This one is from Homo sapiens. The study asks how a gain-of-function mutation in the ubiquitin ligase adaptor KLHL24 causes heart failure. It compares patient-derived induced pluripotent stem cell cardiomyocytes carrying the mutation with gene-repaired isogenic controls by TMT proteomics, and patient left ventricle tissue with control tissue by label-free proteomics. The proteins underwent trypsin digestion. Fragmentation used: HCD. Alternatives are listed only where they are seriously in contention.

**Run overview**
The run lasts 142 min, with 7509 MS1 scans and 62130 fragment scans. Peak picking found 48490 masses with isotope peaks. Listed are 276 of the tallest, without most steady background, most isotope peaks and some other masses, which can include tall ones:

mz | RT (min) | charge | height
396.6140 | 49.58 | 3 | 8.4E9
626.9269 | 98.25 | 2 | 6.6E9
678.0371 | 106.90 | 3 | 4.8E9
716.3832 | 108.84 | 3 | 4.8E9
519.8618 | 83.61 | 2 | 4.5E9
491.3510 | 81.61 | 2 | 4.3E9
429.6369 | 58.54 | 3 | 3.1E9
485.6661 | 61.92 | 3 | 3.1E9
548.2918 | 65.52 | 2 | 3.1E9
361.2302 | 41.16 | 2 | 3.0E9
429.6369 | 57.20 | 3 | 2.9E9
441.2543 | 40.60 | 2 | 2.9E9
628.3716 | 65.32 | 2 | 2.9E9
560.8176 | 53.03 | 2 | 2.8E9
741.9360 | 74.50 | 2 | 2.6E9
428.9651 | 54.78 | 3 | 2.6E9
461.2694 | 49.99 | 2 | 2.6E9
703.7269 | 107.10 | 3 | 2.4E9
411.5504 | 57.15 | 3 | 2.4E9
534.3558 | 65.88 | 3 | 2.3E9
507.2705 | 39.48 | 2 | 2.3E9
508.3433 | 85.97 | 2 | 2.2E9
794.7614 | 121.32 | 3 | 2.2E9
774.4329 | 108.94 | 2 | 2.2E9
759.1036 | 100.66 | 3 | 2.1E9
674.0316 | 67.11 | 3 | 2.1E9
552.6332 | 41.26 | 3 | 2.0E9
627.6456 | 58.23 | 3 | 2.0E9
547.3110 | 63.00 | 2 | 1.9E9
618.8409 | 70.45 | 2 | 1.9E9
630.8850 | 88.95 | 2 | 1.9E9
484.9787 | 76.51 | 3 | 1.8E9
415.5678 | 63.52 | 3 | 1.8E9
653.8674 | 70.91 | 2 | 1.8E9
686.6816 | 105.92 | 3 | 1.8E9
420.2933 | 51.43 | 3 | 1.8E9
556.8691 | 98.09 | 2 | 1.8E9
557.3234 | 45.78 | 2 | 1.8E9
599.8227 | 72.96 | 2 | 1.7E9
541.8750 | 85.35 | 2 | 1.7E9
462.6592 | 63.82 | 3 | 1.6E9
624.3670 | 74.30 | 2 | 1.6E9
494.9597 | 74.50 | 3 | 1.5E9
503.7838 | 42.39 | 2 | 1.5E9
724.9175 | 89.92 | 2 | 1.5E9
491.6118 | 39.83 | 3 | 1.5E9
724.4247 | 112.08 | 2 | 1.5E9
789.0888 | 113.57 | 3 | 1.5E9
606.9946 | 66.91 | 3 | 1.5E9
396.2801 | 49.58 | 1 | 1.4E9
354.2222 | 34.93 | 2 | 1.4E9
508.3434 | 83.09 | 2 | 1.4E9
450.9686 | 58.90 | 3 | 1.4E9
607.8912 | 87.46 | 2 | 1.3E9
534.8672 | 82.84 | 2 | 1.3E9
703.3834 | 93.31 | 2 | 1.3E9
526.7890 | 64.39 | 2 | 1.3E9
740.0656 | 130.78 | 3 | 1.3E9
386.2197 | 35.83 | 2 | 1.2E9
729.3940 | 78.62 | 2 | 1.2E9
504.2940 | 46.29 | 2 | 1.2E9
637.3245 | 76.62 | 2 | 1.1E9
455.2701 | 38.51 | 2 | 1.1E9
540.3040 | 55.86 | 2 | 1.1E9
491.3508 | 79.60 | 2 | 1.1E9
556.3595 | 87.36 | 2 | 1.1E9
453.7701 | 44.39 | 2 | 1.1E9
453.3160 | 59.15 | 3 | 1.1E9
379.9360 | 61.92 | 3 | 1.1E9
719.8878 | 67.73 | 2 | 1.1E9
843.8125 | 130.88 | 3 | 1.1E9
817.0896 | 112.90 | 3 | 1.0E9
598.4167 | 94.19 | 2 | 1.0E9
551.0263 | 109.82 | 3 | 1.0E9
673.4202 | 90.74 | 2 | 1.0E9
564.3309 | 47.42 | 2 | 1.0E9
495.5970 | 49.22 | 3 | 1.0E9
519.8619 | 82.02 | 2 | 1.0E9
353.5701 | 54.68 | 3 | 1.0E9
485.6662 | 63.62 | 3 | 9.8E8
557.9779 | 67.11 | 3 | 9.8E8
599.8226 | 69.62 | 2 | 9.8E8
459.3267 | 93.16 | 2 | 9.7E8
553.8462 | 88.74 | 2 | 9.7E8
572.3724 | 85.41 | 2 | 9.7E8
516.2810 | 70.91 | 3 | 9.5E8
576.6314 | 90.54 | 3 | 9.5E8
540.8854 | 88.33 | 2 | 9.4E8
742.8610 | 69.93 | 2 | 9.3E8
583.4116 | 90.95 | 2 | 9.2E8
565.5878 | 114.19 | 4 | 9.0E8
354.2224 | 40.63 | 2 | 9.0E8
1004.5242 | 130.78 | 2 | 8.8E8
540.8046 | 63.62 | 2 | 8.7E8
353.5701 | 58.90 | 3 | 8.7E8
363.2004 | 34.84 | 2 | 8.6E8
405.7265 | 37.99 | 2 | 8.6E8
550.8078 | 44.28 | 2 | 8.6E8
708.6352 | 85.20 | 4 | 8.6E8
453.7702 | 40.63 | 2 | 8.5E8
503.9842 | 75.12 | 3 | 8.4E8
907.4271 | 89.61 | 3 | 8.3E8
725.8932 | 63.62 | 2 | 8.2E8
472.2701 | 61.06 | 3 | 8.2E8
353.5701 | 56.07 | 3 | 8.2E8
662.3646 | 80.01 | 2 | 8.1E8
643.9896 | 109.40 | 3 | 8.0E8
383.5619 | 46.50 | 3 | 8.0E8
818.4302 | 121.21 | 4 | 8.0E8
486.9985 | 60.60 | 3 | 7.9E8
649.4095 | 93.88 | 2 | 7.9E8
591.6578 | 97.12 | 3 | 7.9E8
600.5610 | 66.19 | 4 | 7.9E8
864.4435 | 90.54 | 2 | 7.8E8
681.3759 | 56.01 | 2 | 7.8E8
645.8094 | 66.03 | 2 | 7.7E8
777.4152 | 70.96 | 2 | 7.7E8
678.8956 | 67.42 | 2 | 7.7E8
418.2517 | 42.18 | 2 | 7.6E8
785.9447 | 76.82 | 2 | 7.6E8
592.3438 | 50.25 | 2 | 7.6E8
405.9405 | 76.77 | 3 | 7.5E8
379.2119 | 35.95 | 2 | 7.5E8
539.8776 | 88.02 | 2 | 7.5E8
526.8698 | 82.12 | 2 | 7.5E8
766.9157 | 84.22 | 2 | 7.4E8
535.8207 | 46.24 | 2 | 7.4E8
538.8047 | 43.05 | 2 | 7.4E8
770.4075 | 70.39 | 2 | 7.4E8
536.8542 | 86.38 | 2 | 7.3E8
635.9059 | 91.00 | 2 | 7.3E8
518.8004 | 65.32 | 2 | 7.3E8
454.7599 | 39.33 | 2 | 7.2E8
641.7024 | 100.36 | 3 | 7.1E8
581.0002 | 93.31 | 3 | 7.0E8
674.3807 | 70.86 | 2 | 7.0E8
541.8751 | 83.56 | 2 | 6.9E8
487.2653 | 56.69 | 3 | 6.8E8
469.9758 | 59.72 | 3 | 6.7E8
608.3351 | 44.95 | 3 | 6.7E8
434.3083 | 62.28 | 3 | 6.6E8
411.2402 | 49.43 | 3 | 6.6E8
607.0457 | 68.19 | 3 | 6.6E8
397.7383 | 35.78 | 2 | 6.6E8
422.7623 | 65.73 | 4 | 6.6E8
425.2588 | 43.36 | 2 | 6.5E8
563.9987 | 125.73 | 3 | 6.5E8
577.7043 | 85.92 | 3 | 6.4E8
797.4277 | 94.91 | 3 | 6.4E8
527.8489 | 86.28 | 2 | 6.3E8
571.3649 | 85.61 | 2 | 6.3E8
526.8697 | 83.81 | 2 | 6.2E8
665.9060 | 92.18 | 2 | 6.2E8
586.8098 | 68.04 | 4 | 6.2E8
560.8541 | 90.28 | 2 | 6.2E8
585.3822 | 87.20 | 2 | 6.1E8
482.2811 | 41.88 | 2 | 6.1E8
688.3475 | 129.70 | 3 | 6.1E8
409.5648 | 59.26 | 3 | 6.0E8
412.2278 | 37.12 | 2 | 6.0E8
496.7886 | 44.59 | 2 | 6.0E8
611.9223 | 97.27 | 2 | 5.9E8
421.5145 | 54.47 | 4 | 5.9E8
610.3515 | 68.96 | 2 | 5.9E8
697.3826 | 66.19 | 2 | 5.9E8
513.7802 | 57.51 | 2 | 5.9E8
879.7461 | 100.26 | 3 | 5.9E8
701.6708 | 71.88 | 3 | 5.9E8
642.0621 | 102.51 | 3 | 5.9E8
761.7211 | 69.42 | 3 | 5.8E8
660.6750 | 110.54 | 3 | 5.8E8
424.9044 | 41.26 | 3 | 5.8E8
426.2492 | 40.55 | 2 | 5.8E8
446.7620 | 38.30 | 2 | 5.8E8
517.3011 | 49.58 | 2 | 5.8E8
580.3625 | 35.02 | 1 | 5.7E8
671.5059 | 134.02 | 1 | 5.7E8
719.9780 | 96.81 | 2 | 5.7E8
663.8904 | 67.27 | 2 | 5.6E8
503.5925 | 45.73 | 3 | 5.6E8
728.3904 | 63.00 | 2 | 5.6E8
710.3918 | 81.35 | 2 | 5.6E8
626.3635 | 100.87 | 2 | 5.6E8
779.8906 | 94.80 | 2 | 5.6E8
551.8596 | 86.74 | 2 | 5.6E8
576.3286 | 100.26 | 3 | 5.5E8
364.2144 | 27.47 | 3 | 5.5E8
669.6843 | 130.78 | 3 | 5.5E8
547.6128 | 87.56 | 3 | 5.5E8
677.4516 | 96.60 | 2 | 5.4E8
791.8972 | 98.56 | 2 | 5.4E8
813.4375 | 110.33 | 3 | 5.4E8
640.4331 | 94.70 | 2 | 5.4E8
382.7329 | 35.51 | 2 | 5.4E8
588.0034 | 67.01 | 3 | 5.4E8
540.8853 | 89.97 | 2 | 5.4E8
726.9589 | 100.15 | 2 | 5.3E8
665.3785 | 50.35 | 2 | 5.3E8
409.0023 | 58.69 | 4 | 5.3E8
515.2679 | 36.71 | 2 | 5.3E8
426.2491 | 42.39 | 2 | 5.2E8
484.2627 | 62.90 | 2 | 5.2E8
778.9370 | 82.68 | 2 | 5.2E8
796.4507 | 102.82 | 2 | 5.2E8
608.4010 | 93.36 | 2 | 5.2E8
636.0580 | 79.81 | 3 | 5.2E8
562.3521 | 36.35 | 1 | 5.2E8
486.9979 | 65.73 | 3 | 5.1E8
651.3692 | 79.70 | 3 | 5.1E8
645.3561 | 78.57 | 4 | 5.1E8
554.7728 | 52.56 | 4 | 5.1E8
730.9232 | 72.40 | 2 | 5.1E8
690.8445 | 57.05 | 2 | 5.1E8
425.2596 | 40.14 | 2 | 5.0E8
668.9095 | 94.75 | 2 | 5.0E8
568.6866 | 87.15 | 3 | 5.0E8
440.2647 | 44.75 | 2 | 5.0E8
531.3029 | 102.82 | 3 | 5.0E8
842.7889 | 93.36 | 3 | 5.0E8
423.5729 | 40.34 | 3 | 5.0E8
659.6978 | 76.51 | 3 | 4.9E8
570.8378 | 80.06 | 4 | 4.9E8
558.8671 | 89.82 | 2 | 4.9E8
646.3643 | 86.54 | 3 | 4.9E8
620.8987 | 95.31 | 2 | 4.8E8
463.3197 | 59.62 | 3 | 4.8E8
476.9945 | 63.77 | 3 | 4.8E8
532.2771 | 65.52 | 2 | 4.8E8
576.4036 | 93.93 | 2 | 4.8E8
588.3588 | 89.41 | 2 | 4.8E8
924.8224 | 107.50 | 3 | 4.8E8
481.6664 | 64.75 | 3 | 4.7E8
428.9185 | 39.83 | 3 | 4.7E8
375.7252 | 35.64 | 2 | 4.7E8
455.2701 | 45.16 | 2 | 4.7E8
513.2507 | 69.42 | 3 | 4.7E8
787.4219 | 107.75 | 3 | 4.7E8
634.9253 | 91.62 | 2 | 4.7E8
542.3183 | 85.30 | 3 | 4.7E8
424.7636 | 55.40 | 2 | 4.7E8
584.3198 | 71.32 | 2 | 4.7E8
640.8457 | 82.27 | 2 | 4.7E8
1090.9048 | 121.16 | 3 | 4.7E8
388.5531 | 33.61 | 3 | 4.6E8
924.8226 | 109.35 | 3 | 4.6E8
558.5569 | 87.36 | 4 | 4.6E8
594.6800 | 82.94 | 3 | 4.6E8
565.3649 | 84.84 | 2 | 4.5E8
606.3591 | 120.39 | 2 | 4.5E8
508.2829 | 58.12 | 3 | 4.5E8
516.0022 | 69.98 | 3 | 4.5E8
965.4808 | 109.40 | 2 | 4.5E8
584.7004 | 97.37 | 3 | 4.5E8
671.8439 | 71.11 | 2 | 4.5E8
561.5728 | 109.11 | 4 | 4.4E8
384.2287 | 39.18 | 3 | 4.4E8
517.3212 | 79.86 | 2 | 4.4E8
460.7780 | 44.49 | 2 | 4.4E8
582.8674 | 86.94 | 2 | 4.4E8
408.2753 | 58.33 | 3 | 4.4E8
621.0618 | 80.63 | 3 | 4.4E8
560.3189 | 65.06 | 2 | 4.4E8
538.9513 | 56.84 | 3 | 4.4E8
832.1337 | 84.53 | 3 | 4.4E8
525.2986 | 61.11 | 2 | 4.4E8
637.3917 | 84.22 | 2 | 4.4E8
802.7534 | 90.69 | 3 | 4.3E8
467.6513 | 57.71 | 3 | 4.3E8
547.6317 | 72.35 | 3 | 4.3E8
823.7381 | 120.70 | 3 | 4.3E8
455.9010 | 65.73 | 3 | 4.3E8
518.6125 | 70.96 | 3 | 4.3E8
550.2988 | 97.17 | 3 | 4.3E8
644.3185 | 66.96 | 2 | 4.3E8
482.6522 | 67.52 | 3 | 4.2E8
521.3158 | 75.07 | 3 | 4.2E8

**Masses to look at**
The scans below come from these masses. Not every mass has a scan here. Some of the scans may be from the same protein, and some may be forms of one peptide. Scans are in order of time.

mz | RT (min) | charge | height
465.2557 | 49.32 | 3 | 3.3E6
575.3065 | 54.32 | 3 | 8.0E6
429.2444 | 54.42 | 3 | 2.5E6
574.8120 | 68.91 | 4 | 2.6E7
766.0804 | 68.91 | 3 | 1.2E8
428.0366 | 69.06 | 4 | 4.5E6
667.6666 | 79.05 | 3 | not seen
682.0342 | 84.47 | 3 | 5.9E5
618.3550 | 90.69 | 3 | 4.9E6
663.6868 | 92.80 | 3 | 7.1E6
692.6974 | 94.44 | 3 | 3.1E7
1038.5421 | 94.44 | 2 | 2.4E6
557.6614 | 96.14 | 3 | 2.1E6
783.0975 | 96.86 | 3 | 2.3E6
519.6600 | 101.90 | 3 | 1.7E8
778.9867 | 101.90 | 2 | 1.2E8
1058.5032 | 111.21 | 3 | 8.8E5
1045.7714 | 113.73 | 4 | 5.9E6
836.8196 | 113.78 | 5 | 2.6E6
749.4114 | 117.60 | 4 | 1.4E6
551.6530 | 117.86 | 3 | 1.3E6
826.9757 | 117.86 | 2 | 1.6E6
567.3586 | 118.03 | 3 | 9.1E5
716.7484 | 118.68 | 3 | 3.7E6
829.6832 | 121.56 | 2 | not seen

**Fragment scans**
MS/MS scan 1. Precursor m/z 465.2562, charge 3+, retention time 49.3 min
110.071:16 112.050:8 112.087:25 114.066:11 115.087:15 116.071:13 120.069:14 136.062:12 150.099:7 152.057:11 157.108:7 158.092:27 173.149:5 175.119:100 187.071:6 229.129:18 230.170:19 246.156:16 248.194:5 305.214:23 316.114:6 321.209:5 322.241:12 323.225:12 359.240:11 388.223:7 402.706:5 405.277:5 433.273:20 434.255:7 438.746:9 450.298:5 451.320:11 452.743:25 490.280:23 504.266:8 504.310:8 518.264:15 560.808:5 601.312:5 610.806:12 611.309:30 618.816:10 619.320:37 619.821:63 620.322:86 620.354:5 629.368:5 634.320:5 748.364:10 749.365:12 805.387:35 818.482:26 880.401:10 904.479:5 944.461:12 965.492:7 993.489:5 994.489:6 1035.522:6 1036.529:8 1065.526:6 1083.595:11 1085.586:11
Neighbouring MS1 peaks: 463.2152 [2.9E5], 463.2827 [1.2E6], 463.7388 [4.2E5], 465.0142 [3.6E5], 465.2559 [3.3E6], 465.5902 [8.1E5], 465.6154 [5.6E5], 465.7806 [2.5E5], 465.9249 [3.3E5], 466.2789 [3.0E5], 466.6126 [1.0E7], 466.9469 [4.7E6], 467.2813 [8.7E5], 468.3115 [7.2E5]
Best match: (tmtpro)-QRGEEMIAR
Conf.: 0.99
Annotated peaks: 112.087 -> imm(R-NH3), 157.108 -> y1-H2O, 158.092 -> y1-NH3, 175.119 -> y1, 229.129 -> y2-NH3, 246.156 -> y2, 305.214 -> cleaved tag, 316.114 -> internal GEE, 359.240 -> y3, 388.223 -> b4++, 405.277 -> a1, 433.273 -> b1, 452.743 -> b5++, 490.280 -> y4, 518.264 -> b6++, 601.312 -> y5-H2O, 619.320 -> y5, 629.368 -> b3-NH3, 748.364 -> y6, 805.387 -> y7, 904.479 -> b5, 944.461 -> y8-NH3, 1035.522 -> b6

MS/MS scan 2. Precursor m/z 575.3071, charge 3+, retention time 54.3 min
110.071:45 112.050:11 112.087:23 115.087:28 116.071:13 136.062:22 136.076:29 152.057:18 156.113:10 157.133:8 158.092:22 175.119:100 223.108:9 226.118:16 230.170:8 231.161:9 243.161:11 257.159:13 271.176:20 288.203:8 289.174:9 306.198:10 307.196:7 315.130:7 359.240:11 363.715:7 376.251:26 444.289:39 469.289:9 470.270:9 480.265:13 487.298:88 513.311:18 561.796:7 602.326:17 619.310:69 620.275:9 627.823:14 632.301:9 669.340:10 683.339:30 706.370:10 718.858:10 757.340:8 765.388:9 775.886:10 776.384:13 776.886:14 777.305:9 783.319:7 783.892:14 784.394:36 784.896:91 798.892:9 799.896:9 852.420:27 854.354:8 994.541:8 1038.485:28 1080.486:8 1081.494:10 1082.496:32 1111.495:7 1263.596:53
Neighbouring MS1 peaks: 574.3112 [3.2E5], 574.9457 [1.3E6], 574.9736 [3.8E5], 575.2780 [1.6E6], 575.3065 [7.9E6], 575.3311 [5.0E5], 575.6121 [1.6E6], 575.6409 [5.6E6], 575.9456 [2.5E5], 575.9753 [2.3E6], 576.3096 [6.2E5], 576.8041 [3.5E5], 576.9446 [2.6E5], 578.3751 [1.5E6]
Best match: (tmtpro)-RPQGESYDQAIR
Conf.: 0.99
Annotated peaks: 112.087 -> imm(R-NH3), 136.076 -> imm(Y), 158.092 -> y1-NH3, 175.119 -> y1, 226.118 -> internal PQ, 231.161 -> b1++, 271.176 -> y2-NH3, 288.203 -> y2, 315.130 -> internal QGE, 359.240 -> y3, 363.715 -> b4-NH3++, 469.289 -> y4-H2O, 470.270 -> y4-NH3, 480.265 -> b6++, 487.298 -> y4, 561.796 -> b7++, 602.326 -> y5, 619.310 -> b8++, 632.301 -> y11++, 683.339 -> b9++, 718.858 -> b10++, 765.388 -> y6, 852.420 -> y7, 1038.485 -> y9, 1263.596 -> y11

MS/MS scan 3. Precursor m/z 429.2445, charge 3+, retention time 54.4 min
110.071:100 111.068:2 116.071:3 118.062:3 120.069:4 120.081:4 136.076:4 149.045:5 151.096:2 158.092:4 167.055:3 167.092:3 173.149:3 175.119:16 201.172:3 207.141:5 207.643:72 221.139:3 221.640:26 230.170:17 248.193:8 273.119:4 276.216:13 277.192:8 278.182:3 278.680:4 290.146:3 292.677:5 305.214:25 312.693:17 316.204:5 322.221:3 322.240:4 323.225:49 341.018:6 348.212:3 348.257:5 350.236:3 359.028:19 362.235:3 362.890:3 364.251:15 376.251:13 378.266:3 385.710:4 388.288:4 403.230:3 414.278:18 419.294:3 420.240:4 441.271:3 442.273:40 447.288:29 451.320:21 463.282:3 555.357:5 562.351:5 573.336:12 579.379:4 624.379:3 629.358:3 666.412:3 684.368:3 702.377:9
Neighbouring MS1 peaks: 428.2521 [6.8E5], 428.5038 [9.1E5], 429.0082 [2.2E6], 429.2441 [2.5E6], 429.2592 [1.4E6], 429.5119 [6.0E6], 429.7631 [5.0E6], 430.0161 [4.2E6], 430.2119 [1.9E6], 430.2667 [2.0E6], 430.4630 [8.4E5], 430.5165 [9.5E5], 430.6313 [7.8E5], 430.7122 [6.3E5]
Best match: (tmtpro)-AAHEGLIDR
Conf.: 0.99
Annotated peaks: 110.071 -> imm(H), 158.092 -> y1-NH3, 175.119 -> y1, 273.119 -> y2-NH3, 290.146 -> y2, 292.677 -> b3++, 305.214 -> cleaved tag, 348.257 -> a1, 376.251 -> b1, 385.710 -> b5++, 403.230 -> y3, 419.294 -> a2, 447.288 -> b2, 573.336 -> y5, 684.368 -> y6-H2O, 702.377 -> y6

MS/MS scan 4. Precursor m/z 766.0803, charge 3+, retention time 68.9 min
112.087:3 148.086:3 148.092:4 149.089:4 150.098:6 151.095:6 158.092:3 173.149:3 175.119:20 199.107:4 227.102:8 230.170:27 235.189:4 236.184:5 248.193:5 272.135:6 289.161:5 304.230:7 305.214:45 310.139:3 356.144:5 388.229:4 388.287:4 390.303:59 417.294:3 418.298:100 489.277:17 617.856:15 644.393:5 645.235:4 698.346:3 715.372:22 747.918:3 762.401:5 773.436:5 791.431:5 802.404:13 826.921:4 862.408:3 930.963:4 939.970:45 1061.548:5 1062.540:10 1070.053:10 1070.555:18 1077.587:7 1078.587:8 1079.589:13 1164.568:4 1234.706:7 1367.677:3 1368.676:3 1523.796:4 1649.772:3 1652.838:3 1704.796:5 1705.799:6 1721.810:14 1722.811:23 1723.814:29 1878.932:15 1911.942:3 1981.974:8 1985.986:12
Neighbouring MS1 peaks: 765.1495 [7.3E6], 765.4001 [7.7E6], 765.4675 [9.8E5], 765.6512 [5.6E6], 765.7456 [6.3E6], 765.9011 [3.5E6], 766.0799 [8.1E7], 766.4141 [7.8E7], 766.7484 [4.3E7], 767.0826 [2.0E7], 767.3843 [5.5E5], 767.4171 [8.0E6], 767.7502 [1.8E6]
Best match: (tmtpro)-IPEESSDK(tmtpro)SPETVNR
Conf.: 0.99
Annotated peaks: 112.087 -> imm(R-NH3), 158.092 -> y1-NH3, 175.119 -> y1, 199.107 -> internal PE-CO, 227.102 -> internal PE, 272.135 -> y2-NH3, 289.161 -> y2, 305.214 -> cleaved tag, 356.144 -> internal PEE, 388.229 -> y3, 390.303 -> a1, 418.298 -> b1, 489.277 -> y4, 617.856 -> y8++, 644.393 -> b3, 645.235 -> internal PEESSD, 698.346 -> y6-NH3, 715.372 -> y6, 747.918 -> b8++, 762.401 -> y11++, 773.436 -> b4, 791.431 -> b9++, 802.404 -> y7, 826.921 -> y12++, 930.963 -> y14-H2O++, 939.970 -> y14++, 1234.706 -> y8, 1523.796 -> y11, 1652.838 -> y12, 1878.932 -> y14

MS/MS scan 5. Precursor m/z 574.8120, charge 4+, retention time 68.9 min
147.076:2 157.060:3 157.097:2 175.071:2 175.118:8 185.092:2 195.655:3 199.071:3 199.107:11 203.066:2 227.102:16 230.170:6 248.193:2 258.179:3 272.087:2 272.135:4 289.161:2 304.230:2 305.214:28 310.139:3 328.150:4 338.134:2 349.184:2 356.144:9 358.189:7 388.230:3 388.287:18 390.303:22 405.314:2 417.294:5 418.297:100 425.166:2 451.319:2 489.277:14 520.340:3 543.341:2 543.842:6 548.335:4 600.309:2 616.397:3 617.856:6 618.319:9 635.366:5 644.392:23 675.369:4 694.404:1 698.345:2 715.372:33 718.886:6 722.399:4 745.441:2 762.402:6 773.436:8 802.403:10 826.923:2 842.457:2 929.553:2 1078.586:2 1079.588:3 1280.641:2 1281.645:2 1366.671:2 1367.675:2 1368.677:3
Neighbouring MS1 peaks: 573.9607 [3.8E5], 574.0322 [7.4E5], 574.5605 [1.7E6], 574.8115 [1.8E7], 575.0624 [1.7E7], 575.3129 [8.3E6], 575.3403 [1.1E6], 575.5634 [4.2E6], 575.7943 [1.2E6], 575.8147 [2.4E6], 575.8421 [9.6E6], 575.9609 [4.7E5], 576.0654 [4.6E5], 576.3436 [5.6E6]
Same neutral mass as scan 4, in a different charge state and at about the same time. The peaks in common include scan 4's y2, y3, y4, y6, y7, y8++, y11++ and y12++.
Best match: (tmtpro)-IPEESSDK(tmtpro)SPETVNR
Conf.: 0.99
Annotated peaks: 147.076 -> internal SS-CO, 157.060 -> internal SS-H2O, 157.097 -> internal SP-CO, 175.071 -> internal SS, 175.118 -> y1, 185.092 -> internal SP, 199.107 -> internal PE-CO, 203.066 -> internal SD, 227.102 -> internal PE, 272.135 -> y2-NH3, 289.161 -> y2, 305.214 -> cleaved tag, 310.139 -> internal PET-H2O, 328.150 -> internal PET, 338.134 -> internal PEE-H2O, 349.184 -> y6-H2O++, 356.144 -> internal PEE, 358.189 -> y6++, 388.230 -> y3, 390.303 -> a1, 418.297 -> b1, 489.277 -> y4, 520.340 -> internal K(tmtpro)S, 548.335 -> internal DK(tmtpro), 600.309 -> y5-H2O, 616.397 -> a3, 617.856 -> y8++, 618.319 -> y5, 635.366 -> internal SDK(tmtpro), 644.392 -> b3, 675.369 -> y9++, 698.345 -> y6-NH3, 715.372 -> y6, 718.886 -> y10++, 722.399 -> internal SSDK(tmtpro), 745.441 -> a4, 762.402 -> y11++, 773.436 -> b4, 802.403 -> y7, 826.923 -> y12++, 842.457 -> b5-H2O

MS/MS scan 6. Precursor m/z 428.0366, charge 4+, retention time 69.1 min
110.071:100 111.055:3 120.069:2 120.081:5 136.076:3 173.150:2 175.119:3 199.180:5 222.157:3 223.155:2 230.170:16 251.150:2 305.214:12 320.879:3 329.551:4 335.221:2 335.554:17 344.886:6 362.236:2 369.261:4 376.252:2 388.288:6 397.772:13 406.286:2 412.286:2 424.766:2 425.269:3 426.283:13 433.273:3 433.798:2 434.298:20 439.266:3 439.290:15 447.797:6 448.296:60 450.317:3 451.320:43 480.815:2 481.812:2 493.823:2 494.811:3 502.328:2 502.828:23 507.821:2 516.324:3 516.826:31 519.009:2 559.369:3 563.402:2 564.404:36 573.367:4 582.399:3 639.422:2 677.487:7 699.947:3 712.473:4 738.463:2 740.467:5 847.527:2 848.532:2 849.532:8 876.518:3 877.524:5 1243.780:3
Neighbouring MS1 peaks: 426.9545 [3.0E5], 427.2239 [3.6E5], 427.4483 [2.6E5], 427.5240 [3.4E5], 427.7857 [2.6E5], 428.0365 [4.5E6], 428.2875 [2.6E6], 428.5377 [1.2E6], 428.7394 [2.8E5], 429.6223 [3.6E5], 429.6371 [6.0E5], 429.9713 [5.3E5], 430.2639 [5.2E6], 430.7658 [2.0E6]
Best match: (tmtpro)-K(tmtpro)GTHLLK(tmtpro)
Conf.: 0.99
Annotated peaks: 110.071 -> imm(H), 223.155 -> internal HL-CO, 251.150 -> internal HL, 305.214 -> cleaved tag, 344.886 -> b4+++, 369.261 -> b1++, 397.772 -> b2++, 439.290 -> b3-H2O++, 448.296 -> b3++, 451.320 -> y1, 507.821 -> b4-H2O++, 516.826 -> b4++, 564.404 -> y2, 573.367 -> b5++, 677.487 -> y3

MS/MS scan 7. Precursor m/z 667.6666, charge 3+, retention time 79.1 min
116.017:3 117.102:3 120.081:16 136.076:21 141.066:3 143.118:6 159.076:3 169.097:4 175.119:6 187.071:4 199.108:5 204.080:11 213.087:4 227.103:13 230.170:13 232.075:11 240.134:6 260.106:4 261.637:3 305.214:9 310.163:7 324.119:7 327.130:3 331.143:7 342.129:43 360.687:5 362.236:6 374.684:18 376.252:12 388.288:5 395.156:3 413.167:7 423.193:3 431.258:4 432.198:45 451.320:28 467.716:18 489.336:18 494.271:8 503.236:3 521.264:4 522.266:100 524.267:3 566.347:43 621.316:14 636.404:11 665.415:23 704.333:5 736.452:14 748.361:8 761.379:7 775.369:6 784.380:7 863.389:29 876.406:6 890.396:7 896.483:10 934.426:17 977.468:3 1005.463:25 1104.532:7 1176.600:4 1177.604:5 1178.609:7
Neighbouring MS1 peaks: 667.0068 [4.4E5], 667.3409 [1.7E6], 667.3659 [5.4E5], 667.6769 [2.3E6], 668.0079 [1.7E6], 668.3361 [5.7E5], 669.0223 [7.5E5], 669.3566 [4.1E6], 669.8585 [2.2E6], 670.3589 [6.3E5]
Best match: (tmtpro)-SNDYLTLN(deam)AGSQQER
Conf.: 0.80
Annotated peaks: 136.076 -> imm(Y), 175.119 -> y1, 305.214 -> cleaved tag, 621.316 -> b3, 704.333 -> y6, 748.361 -> y13++, 775.369 -> y7, 784.380 -> b4, 890.396 -> y8, 1104.532 -> y10

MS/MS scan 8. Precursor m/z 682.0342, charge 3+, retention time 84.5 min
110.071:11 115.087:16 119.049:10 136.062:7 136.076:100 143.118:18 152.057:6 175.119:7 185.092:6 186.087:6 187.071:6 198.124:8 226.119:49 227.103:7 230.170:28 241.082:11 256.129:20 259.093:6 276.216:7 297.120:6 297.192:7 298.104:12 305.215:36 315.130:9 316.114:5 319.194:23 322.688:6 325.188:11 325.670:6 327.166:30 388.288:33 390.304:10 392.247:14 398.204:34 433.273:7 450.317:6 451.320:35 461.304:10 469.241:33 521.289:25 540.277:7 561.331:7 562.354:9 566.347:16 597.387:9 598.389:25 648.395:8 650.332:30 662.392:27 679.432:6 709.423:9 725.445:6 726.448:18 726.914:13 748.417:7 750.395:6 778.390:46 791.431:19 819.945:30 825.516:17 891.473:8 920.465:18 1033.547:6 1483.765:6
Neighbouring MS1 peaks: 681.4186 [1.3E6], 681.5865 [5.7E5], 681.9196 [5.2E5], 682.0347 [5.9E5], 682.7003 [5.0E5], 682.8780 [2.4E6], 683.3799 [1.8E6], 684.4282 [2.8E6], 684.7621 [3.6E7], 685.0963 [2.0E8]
Best match: (tmtpro)-QQTEELC(cam)ATIDK(tmtpro)
Conf.: 0.90
Annotated peaks: 305.215 -> cleaved tag, 433.273 -> b1, 451.320 -> y1, 561.331 -> b2, 566.347 -> y2, 679.432 -> y3, 920.465 -> b5, 1033.547 -> b6, 1483.765 -> y10

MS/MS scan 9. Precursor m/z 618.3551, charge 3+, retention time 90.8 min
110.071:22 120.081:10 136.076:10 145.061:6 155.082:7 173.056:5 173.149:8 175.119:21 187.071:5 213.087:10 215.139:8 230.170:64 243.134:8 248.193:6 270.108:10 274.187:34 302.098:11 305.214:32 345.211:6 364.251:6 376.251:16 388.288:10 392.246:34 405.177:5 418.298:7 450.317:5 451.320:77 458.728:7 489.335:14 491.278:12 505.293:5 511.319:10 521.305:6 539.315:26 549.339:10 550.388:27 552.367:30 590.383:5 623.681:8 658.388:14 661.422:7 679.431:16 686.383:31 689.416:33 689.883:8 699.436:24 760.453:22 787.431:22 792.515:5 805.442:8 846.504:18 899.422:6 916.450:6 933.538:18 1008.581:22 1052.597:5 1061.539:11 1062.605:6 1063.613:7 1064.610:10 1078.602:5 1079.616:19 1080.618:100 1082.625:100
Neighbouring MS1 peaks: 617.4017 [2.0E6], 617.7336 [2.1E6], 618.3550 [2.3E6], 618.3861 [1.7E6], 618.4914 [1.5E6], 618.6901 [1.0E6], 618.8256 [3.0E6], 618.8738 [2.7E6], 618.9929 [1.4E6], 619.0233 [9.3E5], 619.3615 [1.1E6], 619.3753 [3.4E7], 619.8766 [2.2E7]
Best match: none found

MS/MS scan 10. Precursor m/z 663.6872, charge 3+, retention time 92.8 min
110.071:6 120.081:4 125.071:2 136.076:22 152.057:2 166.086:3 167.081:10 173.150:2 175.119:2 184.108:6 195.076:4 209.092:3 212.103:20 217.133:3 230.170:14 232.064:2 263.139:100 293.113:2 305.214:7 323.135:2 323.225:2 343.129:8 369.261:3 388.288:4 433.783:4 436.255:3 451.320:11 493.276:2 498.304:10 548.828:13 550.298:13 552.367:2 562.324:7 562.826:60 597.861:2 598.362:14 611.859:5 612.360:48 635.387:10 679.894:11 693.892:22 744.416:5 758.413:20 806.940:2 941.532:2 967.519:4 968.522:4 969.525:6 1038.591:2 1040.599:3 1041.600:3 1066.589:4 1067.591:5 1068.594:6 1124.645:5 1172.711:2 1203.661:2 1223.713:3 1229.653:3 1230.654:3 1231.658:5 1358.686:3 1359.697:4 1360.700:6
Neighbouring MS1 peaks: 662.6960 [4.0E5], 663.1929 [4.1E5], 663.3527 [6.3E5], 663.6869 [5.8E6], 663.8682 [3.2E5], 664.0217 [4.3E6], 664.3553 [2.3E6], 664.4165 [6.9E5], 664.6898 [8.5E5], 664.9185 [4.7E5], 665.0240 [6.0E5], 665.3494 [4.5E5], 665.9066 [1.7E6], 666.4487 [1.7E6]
Best match: (tmtpro)-K(tmtpro)EEEVYEPNPF
Conf.: 0.99
Annotated peaks: 120.081 -> imm(F), 136.076 -> imm(Y), 166.086 -> y1, 184.108 -> internal PN-CO, 212.103 -> internal PN, 263.139 -> y2, 293.113 -> internal YE, 305.214 -> cleaved tag, 369.261 -> b1++, 433.783 -> b2++, 498.304 -> b3++, 562.826 -> b4++, 612.360 -> b5++, 693.892 -> b6++, 758.413 -> b7++, 806.940 -> b8++, 1124.645 -> b4, 1223.713 -> b5

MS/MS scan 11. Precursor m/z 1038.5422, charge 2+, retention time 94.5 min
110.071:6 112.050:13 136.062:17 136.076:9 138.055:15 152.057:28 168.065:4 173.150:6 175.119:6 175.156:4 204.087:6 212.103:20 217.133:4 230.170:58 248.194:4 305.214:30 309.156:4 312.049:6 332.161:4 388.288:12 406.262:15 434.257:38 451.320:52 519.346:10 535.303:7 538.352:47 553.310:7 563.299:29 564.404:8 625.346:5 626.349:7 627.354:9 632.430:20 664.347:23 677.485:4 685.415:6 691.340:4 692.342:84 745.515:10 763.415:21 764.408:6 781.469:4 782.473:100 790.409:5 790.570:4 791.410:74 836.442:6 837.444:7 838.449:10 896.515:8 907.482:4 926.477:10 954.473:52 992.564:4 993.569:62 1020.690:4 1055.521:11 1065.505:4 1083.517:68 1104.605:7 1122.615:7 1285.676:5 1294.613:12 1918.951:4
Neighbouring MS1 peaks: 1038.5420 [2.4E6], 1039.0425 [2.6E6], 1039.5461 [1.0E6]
Best match: (tmtpro)-EEEVYEPNPFSK(tmtpro)
Conf.: 0.99
Annotated peaks: 136.076 -> imm(Y), 212.103 -> internal PN, 305.214 -> cleaved tag, 309.156 -> internal PNP, 332.161 -> internal PFS, 406.262 -> a1, 434.257 -> b1, 451.320 -> y1, 535.303 -> a2, 538.352 -> y2, 563.299 -> b2, 664.347 -> a3, 685.415 -> y3, 692.342 -> b3, 763.415 -> a4, 782.473 -> y4, 791.410 -> b4, 896.515 -> y5, 926.477 -> a5, 954.473 -> b5, 993.569 -> y6, 1055.521 -> a6, 1065.505 -> b6-H2O, 1083.517 -> b6, 1104.605 -> y7-H2O, 1122.615 -> y7, 1285.676 -> y8, 1294.613 -> b8

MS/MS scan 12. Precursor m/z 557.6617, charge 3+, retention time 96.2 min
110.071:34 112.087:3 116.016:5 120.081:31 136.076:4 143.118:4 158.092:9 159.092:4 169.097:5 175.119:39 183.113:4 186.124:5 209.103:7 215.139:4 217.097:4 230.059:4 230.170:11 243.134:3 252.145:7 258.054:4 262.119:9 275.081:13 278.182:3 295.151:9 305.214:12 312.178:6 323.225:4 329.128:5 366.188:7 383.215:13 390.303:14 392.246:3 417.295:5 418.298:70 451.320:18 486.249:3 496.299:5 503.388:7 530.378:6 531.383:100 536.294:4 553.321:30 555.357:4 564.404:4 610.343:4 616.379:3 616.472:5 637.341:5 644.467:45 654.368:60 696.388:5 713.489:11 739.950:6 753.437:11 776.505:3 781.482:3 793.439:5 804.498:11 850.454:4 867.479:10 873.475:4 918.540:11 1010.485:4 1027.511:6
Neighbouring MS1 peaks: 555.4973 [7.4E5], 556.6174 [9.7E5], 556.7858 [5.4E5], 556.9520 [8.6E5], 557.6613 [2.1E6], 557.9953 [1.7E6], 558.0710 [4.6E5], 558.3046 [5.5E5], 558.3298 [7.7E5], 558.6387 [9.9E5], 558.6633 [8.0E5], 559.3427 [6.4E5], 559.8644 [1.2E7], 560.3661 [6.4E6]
Best match: (tmtpro)-LIIC(cam)NVTGIAHR
Conf.: 0.99
Annotated peaks: 110.071 -> imm(H), 112.087 -> imm(R-NH3), 158.092 -> y1-NH3, 175.119 -> y1, 209.103 -> internal AH, 275.081 -> internal C(cam)N, 295.151 -> y2-NH3, 305.214 -> cleaved tag, 312.178 -> y2, 366.188 -> y3-NH3, 383.215 -> y3, 390.303 -> a1, 418.298 -> b1, 496.299 -> y4, 503.388 -> a2, 531.383 -> b2, 536.294 -> y5-NH3, 553.321 -> y5, 616.472 -> a3, 637.341 -> y6-NH3, 644.467 -> b3, 654.368 -> y6, 753.437 -> y7, 776.505 -> a4, 804.498 -> b4, 850.454 -> y8-NH3, 867.479 -> y8, 918.540 -> b5, 1010.485 -> y9-NH3, 1027.511 -> y9

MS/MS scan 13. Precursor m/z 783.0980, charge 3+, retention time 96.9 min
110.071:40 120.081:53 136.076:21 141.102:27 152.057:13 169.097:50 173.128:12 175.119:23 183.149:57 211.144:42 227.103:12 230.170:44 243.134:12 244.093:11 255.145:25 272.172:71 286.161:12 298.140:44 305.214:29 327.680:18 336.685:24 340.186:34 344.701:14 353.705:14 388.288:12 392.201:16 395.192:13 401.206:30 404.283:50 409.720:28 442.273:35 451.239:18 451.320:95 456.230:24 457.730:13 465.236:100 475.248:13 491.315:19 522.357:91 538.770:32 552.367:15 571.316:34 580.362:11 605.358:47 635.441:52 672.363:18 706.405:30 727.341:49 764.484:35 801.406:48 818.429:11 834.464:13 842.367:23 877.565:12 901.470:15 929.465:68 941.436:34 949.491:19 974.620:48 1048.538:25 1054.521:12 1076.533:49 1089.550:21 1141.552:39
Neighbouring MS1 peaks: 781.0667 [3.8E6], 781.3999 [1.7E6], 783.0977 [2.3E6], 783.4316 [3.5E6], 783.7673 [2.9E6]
Best match: (tmtpro)-HETEQFPAEPLELAK(tmtpro)
Conf.: 0.99
Annotated peaks: 110.071 -> imm(H), 120.081 -> imm(F), 141.102 -> internal PA-CO, 169.097 -> internal PA, 183.149 -> internal PL-CO, 211.144 -> internal PL, 227.103 -> internal EP, 243.134 -> internal LE, 286.161 -> b2++, 298.140 -> internal PAE, 305.214 -> cleaved tag, 327.680 -> b3-H2O++, 336.685 -> b3++, 340.186 -> internal EPL, 392.201 -> b4-H2O++, 395.192 -> internal PAEP, 401.206 -> b4++, 442.273 -> b1, 451.320 -> y1, 456.230 -> b5-H2O++, 465.236 -> b5++, 522.357 -> y2, 538.770 -> b6++, 571.316 -> b2, 635.441 -> y3, 672.363 -> b3, 764.484 -> y4, 801.406 -> b4, 877.565 -> y5, 901.470 -> a5, 929.465 -> b5, 974.620 -> y6, 1048.538 -> a6, 1076.533 -> b6
Further peaks fit a co-eluting peptide: (tmtpro)-VSNTQDASVSIVDYYEPR (3+), giving 175.119 -> y1, 272.172 -> y2, 491.315 -> b2, 605.358 -> b3, 706.405 -> b4, 727.341 -> y5, 834.464 -> b5, 842.367 -> y6, 941.436 -> y7, 949.491 -> b6, 1054.521 -> y8, 1141.552 -> y9

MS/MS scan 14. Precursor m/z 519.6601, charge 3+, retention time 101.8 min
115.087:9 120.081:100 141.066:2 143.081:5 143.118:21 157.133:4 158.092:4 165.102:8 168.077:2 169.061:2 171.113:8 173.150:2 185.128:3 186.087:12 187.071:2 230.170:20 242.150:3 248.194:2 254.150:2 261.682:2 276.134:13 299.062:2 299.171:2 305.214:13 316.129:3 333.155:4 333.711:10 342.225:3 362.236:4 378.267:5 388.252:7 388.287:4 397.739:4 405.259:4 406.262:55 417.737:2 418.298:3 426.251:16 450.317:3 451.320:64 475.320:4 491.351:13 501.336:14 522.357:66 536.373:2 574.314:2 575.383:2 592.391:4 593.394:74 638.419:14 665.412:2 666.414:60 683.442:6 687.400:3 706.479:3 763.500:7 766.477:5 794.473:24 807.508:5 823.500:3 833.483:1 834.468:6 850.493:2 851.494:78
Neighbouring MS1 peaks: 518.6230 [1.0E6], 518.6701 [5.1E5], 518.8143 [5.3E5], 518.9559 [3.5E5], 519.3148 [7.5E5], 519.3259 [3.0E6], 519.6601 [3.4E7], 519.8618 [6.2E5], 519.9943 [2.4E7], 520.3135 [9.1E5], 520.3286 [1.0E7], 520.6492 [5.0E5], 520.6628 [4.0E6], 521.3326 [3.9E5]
Best match: (tmtpro)-TIFQGIAAK(tmtpro)
Conf.: 0.99
Annotated peaks: 115.087 -> internal AA-CO, 120.081 -> imm(F), 143.081 -> internal AA, 143.118 -> internal GI-CO, 157.133 -> internal IA-CO, 158.092 -> internal QG-CO, 171.113 -> internal GI, 185.128 -> internal IA, 186.087 -> internal QG, 242.150 -> internal GIA, 261.682 -> y2++, 276.134 -> internal FQ, 299.171 -> internal QGI, 305.214 -> cleaved tag, 333.155 -> internal FQG, 378.267 -> a1, 406.262 -> b1, 451.320 -> y1, 491.351 -> a2, 501.336 -> b2-H2O, 522.357 -> y2, 575.383 -> y3-H2O, 593.394 -> y3, 638.419 -> a3, 666.414 -> b3, 706.479 -> y4, 763.500 -> y5, 766.477 -> a4, 794.473 -> b4, 823.500 -> a5, 833.483 -> b5-H2O, 834.468 -> b5-NH3, 851.494 -> b5

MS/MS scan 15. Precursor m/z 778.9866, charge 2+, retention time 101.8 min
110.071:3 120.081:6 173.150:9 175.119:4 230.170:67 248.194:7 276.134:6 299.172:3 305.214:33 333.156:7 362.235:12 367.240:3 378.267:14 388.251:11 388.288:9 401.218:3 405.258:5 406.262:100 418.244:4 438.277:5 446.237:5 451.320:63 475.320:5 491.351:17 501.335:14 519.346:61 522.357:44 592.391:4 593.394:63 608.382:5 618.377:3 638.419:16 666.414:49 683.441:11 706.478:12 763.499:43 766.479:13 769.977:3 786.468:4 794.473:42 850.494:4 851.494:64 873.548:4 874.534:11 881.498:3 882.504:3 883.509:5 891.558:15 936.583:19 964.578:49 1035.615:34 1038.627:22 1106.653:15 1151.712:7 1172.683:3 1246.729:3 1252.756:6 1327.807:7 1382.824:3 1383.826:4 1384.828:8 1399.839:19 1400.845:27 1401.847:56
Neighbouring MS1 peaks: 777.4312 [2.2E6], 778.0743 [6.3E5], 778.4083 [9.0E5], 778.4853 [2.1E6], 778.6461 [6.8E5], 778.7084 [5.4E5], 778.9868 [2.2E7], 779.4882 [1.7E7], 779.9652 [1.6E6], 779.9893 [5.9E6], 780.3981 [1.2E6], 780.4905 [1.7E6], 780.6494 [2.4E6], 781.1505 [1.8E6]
Same neutral mass as scan 14, in a different charge state and at about the same time. Recurring here: scan 14's b3, b4, b5, y1, y2, y3, y4 and y5.
Best match: (tmtpro)-TIFQGIAAK(tmtpro)
Conf.: 0.99
Annotated peaks: 120.081 -> imm(F), 276.134 -> internal FQ, 299.172 -> internal QGI, 305.214 -> cleaved tag, 333.156 -> internal FQG, 378.267 -> a1, 406.262 -> b1, 446.237 -> internal IFQG, 451.320 -> y1, 491.351 -> a2, 501.335 -> b2-H2O, 519.346 -> b2, 522.357 -> y2, 593.394 -> y3, 638.419 -> a3, 666.414 -> b3, 706.478 -> y4, 763.499 -> y5, 766.479 -> a4, 769.977 -> p-H2O++, 794.473 -> b4, 851.494 -> b5, 874.534 -> y6-NH3, 891.558 -> y6, 936.583 -> a6, 964.578 -> b6, 1035.615 -> b7, 1038.627 -> y7, 1106.653 -> b8, 1151.712 -> y8

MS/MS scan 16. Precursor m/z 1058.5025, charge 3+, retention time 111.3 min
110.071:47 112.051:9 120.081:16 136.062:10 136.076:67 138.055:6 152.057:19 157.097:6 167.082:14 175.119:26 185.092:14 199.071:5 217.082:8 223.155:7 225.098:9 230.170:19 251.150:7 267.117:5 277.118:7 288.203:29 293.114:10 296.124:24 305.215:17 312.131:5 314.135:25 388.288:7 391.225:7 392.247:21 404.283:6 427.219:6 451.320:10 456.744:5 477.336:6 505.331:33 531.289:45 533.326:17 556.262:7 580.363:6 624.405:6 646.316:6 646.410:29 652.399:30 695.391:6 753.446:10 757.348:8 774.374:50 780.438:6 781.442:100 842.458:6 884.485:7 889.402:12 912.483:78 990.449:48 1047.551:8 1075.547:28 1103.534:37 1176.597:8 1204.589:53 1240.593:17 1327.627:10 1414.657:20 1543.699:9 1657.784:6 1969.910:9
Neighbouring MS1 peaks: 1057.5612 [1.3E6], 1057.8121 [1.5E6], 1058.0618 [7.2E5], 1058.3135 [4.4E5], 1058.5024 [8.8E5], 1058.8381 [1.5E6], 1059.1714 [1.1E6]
Best match: (tmtpro)-SIFEMYEPSELESSHLTDQDNEIR
Conf.: 0.99
Annotated peaks: 110.071 -> imm(H), 120.081 -> imm(F), 136.076 -> imm(Y), 157.097 -> internal PS-CO, 167.082 -> internal PS-H2O, 175.119 -> y1, 185.092 -> internal PS, 199.071 -> internal SE-H2O, 217.082 -> internal SE, 223.155 -> internal HL-CO, 225.098 -> internal SH, 251.150 -> internal HL, 277.118 -> internal FE, 288.203 -> y2, 293.114 -> internal YE, 296.124 -> internal EPS-H2O, 305.215 -> cleaved tag, 312.131 -> internal SSH, 314.135 -> internal EPS, 392.247 -> b1, 427.219 -> internal PSEL, 477.336 -> a2, 505.331 -> b2, 531.289 -> y4, 556.262 -> internal PSELE, 624.405 -> a3, 646.316 -> y5, 652.399 -> b3, 753.446 -> a4, 757.348 -> y6-NH3, 774.374 -> y6, 781.442 -> b4, 884.485 -> a5, 889.402 -> y7, 912.483 -> b5, 990.449 -> y8, 1047.551 -> a6, 1075.547 -> b6, 1103.534 -> y9, 1176.597 -> a7, 1204.589 -> b7, 1240.593 -> y10, 1327.627 -> y11, 1414.657 -> y12, 1543.699 -> y13, 1969.910 -> y17

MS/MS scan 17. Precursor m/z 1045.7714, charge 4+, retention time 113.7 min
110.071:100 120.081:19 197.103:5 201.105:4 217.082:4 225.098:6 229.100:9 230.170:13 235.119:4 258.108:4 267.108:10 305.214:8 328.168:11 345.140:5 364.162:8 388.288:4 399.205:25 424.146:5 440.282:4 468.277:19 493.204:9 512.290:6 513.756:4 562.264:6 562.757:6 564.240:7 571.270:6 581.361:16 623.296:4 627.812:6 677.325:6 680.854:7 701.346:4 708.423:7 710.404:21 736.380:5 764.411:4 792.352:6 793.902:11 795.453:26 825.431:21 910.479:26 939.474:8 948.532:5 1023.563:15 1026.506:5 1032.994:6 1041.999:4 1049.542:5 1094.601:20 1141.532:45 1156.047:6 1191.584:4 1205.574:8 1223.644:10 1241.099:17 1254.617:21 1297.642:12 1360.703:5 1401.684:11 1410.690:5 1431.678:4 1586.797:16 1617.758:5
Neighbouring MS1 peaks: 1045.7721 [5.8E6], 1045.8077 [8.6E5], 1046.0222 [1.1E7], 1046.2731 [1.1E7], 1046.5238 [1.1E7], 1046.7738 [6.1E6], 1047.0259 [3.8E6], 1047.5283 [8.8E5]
Best match: (tmtpro)-YLEDNSDLFSEQLSHPMVAIPEHEALDSK(tmtpro)EQ
Conf.: 0.99
Annotated peaks: 110.071 -> imm(H), 120.081 -> imm(F), 197.103 -> internal SH-CO, 201.105 -> internal PM-CO, 217.082 -> internal SE, 225.098 -> internal SH, 229.100 -> internal PM, 235.119 -> internal HP, 258.108 -> y2-H2O, 267.108 -> internal EH, 305.214 -> cleaved tag, 328.168 -> internal PMV, 345.140 -> internal SEQ, 364.162 -> internal PEH, 399.205 -> internal PMVA, 440.282 -> a1, 468.277 -> b1, 493.204 -> internal PEHE, 512.290 -> y6++, 564.240 -> internal PEHEA, 581.361 -> b2, 677.325 -> internal PEHEAL, 680.854 -> y9++, 708.423 -> y3, 710.404 -> b3, 764.411 -> internal DSK(tmtpro)E, 793.902 -> y11++, 795.453 -> y4, 825.431 -> b4, 910.479 -> y5, 939.474 -> b5, 1023.563 -> y6, 1026.506 -> b6, 1032.994 -> b15-H2O++, 1041.999 -> b15++, 1049.542 -> y16++, 1094.601 -> y7, 1141.532 -> b7, 1156.047 -> b17++, 1205.574 -> b18++, 1223.644 -> y8, 1241.099 -> b19++, 1254.617 -> b8, 1297.642 -> b20++, 1360.703 -> y9, 1401.684 -> b9, 1410.690 -> b22++, 1586.797 -> y11, 1617.758 -> b11

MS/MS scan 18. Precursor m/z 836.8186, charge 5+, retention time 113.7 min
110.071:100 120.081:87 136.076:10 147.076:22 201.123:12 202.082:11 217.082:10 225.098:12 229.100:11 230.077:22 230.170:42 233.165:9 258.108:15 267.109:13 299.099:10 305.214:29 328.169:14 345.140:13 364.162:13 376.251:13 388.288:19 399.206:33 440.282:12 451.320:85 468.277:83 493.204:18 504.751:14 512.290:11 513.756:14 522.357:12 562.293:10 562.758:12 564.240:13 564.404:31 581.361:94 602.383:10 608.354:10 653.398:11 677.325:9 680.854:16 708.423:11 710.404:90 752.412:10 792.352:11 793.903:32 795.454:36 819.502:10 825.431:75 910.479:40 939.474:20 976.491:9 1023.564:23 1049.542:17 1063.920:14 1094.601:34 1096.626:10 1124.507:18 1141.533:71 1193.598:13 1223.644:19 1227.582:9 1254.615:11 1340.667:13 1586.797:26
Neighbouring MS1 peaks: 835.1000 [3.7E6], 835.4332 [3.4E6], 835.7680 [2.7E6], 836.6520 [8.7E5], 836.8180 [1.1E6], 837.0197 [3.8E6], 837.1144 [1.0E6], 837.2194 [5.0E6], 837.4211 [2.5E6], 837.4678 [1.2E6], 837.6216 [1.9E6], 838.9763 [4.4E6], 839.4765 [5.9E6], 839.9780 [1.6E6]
The same neutral mass as scan 17, in a different charge state and at about the same time. The peaks in common include that scan's y6, y6++, y7, y8, y9++, y11, y11++ and y16++.
Best match: (tmtpro)-YLEDNSDLFSEQLSHPMVAIPEHEALDSK(tmtpro)EQ
Conf.: 0.99
Annotated peaks: 110.071 -> imm(H), 120.081 -> imm(F), 136.076 -> imm(Y), 147.076 -> y1, 201.123 -> internal LS, 202.082 -> internal NS, 217.082 -> internal SE, 225.098 -> internal SH, 229.100 -> internal PM, 230.077 -> internal DN, 258.108 -> y2-H2O, 267.109 -> internal EH, 305.214 -> cleaved tag, 328.169 -> internal PMV, 345.140 -> internal SEQ, 364.162 -> internal PEH, 399.206 -> internal PMVA, 440.282 -> a1, 468.277 -> b1, 493.204 -> internal PEHE, 512.290 -> y6++, 564.240 -> internal PEHEA, 581.361 -> b2, 677.325 -> internal PEHEAL, 680.854 -> y9++, 708.423 -> y3, 710.404 -> b3, 793.903 -> y11++, 795.454 -> y4, 825.431 -> b4, 910.479 -> y5, 939.474 -> b5, 1023.564 -> y6, 1049.542 -> y16++, 1094.601 -> y7, 1124.507 -> b7-NH3, 1141.533 -> b7, 1223.644 -> y8, 1254.615 -> b8, 1586.797 -> y11

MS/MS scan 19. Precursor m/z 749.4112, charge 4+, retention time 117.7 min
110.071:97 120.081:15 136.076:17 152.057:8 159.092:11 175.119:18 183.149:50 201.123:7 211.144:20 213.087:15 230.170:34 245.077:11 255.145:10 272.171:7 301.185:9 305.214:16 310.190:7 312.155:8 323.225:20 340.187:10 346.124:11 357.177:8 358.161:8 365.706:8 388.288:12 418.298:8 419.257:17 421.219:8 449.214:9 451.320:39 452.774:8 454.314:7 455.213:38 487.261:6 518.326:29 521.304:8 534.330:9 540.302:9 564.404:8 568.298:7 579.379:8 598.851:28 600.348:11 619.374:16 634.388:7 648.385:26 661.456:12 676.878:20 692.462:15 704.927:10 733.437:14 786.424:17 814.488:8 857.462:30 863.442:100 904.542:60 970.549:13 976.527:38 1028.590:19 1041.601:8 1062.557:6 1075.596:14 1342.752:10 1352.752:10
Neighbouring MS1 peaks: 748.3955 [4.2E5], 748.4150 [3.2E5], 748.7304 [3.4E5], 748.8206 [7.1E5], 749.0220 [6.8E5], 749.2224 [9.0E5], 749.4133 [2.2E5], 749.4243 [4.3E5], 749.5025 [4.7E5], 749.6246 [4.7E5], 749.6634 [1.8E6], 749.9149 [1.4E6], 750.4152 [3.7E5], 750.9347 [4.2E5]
Best match: (tmtpro)-NVTEDLVPIEDIPDVHPDLQK(tmtpro)
Conf.: 0.99
Annotated peaks: 110.071 -> imm(H), 183.149 -> internal PI-CO, 201.123 -> internal VT, 211.144 -> internal PI, 213.087 -> internal PD, 245.077 -> internal ED, 305.214 -> cleaved tag, 312.155 -> internal PDV, 340.187 -> internal PIE, 346.124 -> internal TED, 357.177 -> internal DLQ, 358.161 -> internal EDL, 419.257 -> b1, 449.214 -> internal PDVH, 451.320 -> y1, 452.774 -> y5++, 455.213 -> internal PIED, 518.326 -> b2, 521.304 -> y6++, 568.298 -> internal PIEDI, 579.379 -> y2, 619.374 -> b3, 676.878 -> y9++, 692.462 -> y3, 863.442 -> b5, 904.542 -> y5, 976.527 -> b6, 1041.601 -> y6, 1075.596 -> b7, 1352.752 -> y9

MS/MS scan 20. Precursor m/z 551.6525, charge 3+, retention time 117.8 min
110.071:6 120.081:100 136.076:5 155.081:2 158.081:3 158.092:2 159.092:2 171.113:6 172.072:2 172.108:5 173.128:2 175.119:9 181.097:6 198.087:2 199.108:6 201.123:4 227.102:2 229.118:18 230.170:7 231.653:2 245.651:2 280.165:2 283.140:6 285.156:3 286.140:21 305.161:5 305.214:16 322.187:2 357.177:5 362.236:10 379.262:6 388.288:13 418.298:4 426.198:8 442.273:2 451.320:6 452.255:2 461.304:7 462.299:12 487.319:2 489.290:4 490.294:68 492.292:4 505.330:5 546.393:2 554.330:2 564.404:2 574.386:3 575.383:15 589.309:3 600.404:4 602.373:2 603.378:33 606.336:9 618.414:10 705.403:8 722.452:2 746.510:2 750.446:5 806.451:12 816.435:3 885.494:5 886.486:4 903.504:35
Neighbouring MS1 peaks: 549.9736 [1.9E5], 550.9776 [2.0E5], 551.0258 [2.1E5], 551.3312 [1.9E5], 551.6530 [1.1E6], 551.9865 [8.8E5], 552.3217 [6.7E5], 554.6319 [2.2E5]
Best match: (tmtpro)-GQIFPTVNGLFR
Conf.: 0.99
Annotated peaks: 120.081 -> imm(F), 158.092 -> y1-NH3, 171.113 -> internal GL, 172.072 -> internal NG, 173.128 -> internal TV-CO, 175.119 -> y1, 181.097 -> internal PT-H2O, 199.108 -> internal PT, 201.123 -> internal TV, 285.156 -> internal NGL, 305.161 -> y2-NH3, 305.214 -> cleaved tag, 322.187 -> y2, 362.236 -> b1, 452.255 -> y8++, 462.299 -> a2, 490.294 -> b2, 492.292 -> y4, 575.383 -> a3, 589.309 -> y5-NH3, 603.378 -> b3, 606.336 -> y5, 705.403 -> y6, 722.452 -> a4, 750.446 -> b4, 806.451 -> y7, 885.494 -> y8-H2O, 886.486 -> y8-NH3, 903.504 -> y8

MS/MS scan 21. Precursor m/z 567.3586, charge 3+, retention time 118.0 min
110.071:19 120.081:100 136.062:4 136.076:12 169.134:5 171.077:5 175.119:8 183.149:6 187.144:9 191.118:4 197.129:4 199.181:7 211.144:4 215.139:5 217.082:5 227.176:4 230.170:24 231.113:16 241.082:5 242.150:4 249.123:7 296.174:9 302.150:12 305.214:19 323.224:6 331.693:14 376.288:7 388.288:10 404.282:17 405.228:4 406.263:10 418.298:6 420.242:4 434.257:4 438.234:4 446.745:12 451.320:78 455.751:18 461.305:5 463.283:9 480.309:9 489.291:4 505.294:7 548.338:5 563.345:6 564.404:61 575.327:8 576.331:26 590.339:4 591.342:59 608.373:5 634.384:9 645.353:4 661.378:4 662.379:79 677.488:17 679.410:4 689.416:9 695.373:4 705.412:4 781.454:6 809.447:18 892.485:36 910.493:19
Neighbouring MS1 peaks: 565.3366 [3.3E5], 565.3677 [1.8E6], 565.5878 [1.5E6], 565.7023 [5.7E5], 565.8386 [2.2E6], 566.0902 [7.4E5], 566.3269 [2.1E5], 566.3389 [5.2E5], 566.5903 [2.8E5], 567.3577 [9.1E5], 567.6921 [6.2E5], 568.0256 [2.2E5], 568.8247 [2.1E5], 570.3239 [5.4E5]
Best match: (tmtpro)-TGQAFTLLLK(tmtpro)
Conf.: 0.99
Annotated peaks: 120.081 -> imm(F), 187.144 -> internal TL-CO, 197.129 -> internal TL-H2O, 199.181 -> internal LL-CO, 215.139 -> internal TL, 227.176 -> internal LL, 231.113 -> internal FT-H2O, 249.123 -> internal FT, 305.214 -> cleaved tag, 406.263 -> b1, 451.320 -> y1, 463.283 -> b2, 563.345 -> a3, 564.404 -> y2, 591.342 -> b3, 634.384 -> a4, 645.353 -> b4-NH3, 662.379 -> b4, 677.488 -> y3, 781.454 -> a5, 809.447 -> b5, 892.485 -> b6-H2O, 910.493 -> b6

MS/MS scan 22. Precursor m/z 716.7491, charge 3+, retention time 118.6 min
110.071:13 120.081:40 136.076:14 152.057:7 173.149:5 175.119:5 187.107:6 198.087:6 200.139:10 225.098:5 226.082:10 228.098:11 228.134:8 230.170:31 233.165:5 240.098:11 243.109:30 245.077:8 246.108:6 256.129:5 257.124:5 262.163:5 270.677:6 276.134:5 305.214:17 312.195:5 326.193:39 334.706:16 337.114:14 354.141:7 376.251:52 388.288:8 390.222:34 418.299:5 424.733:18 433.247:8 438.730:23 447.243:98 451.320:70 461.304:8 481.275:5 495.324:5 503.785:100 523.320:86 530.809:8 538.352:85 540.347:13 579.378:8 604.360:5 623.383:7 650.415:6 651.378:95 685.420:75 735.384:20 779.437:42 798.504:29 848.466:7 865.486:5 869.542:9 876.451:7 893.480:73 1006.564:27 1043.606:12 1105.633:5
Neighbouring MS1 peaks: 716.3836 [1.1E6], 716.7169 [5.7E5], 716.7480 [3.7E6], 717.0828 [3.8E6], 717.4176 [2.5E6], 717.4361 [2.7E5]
Best match: (tmtpro)-AFQQNLVSSALFSK(tmtpro)
Conf.: 0.99
Annotated peaks: 120.081 -> imm(F), 187.107 -> internal VS, 200.139 -> internal NL-CO, 228.098 -> internal SSA-H2O, 228.134 -> internal NL, 243.109 -> internal QN, 246.108 -> internal SSA, 257.124 -> internal QQ, 276.134 -> internal FQ, 305.214 -> cleaved tag, 376.251 -> b1, 451.320 -> y1, 495.324 -> a2, 523.320 -> b2, 538.352 -> y2, 623.383 -> a3, 651.378 -> b3, 685.420 -> y3, 779.437 -> b4, 798.504 -> y4, 865.486 -> a5, 869.542 -> y5, 876.451 -> b5-NH3, 893.480 -> b5, 1006.564 -> b6, 1043.606 -> y7, 1105.633 -> b7

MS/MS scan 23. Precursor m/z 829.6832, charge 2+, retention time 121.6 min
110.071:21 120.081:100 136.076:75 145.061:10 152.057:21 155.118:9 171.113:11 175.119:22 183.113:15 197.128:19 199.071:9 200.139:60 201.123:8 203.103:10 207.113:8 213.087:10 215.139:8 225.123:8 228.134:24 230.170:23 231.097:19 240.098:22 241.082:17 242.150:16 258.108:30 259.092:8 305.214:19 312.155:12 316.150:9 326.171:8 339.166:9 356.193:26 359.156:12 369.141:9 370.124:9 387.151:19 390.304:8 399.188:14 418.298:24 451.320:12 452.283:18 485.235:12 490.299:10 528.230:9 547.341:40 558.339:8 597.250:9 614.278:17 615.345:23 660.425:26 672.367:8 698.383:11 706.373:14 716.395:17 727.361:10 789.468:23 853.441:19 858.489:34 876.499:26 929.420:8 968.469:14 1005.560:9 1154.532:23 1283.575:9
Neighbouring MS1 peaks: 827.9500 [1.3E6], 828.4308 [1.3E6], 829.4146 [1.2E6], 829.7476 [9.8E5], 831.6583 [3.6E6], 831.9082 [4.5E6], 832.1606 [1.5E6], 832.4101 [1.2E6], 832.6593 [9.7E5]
Best match: not identified

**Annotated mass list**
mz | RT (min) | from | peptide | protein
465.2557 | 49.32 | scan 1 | (tmtpro)-QRGEEMIAR | DST
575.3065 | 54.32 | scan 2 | (tmtpro)-RPQGESYDQAIR | SUPT6H
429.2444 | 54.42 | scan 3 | (tmtpro)-AAHEGLIDR | DST
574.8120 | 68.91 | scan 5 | (tmtpro)-IPEESSDK(tmtpro)SPETVNR | MLIP
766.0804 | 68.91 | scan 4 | (tmtpro)-IPEESSDK(tmtpro)SPETVNR | MLIP
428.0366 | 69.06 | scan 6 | (tmtpro)-K(tmtpro)GTHLLK(tmtpro) | SUPT6H
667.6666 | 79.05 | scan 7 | (tmtpro)-SNDYLTLN(deam)AGSQQER (uncertain) | MLIP, if the peptide is right
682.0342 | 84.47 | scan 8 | (tmtpro)-QQTEELC(cam)ATIDK(tmtpro) | MLIP
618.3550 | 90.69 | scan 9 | unknown | -
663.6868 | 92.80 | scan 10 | (tmtpro)-K(tmtpro)EEEVYEPNPF | MLIP
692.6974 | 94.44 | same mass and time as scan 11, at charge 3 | (tmtpro)-EEEVYEPNPFSK(tmtpro) | MLIP
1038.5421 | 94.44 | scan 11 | (tmtpro)-EEEVYEPNPFSK(tmtpro) | MLIP
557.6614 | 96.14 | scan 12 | (tmtpro)-LIIC(cam)NVTGIAHR | SUPT6H
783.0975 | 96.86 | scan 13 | (tmtpro)-HETEQFPAEPLELAK(tmtpro) | SUPT6H
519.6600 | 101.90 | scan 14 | (tmtpro)-TIFQGIAAK(tmtpro) | PGD
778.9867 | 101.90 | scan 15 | (tmtpro)-TIFQGIAAK(tmtpro) | PGD
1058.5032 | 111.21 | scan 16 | (tmtpro)-SIFEMYEPSELESSHLTDQDNEIR | SUPT6H
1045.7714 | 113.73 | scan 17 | (tmtpro)-YLEDNSDLFSEQLSHPMVAIPEHEALDSK(tmtpro)EQ | a variant or close relative of MLIP
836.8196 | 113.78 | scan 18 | (tmtpro)-YLEDNSDLFSEQLSHPMVAIPEHEALDSK(tmtpro)EQ | a variant or close relative of MLIP
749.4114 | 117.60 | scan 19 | (tmtpro)-NVTEDLVPIEDIPDVHPDLQK(tmtpro) | DDX51
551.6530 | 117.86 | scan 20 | (tmtpro)-GQIFPTVNGLFR | SUPT6H
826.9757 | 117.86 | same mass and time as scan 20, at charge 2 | (tmtpro)-GQIFPTVNGLFR | SUPT6H
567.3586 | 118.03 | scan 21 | (tmtpro)-TGQAFTLLLK(tmtpro) | DDX51
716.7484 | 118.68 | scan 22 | (tmtpro)-AFQQNLVSSALFSK(tmtpro) | DST
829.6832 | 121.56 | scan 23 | unknown | -

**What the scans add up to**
- Scans 1, 3 and 22: 3 peptides of Dystonin (DST, Q03001). These scans cover residues 1685-1698, 1761-1769 and 6107-6115 of its 7570 residues.
- Scans 2, 6, 12, 13, 16 and 20: 6 peptides of Transcription elongation factor SPT6 (SUPT6H, Q7KZ85). These scans cover residues 267-290, 557-571, 996-1002, 1166-1189 and 1498-1509 of its 1726 residues.
- Scans 4, 5, 8, 10, 11, 17 and 18: 5 peptides of Muscular LMNA-interacting protein (MLIP, Q5VWP3) or of its close relatives. Scan 7 may belong here too.
- Scans 19 and 21: 2 peptides of ATP-dependent RNA helicase DDX51 (DDX51, Q8N8A6). These scans cover residues 191-211 and 602-611 of its 666 residues.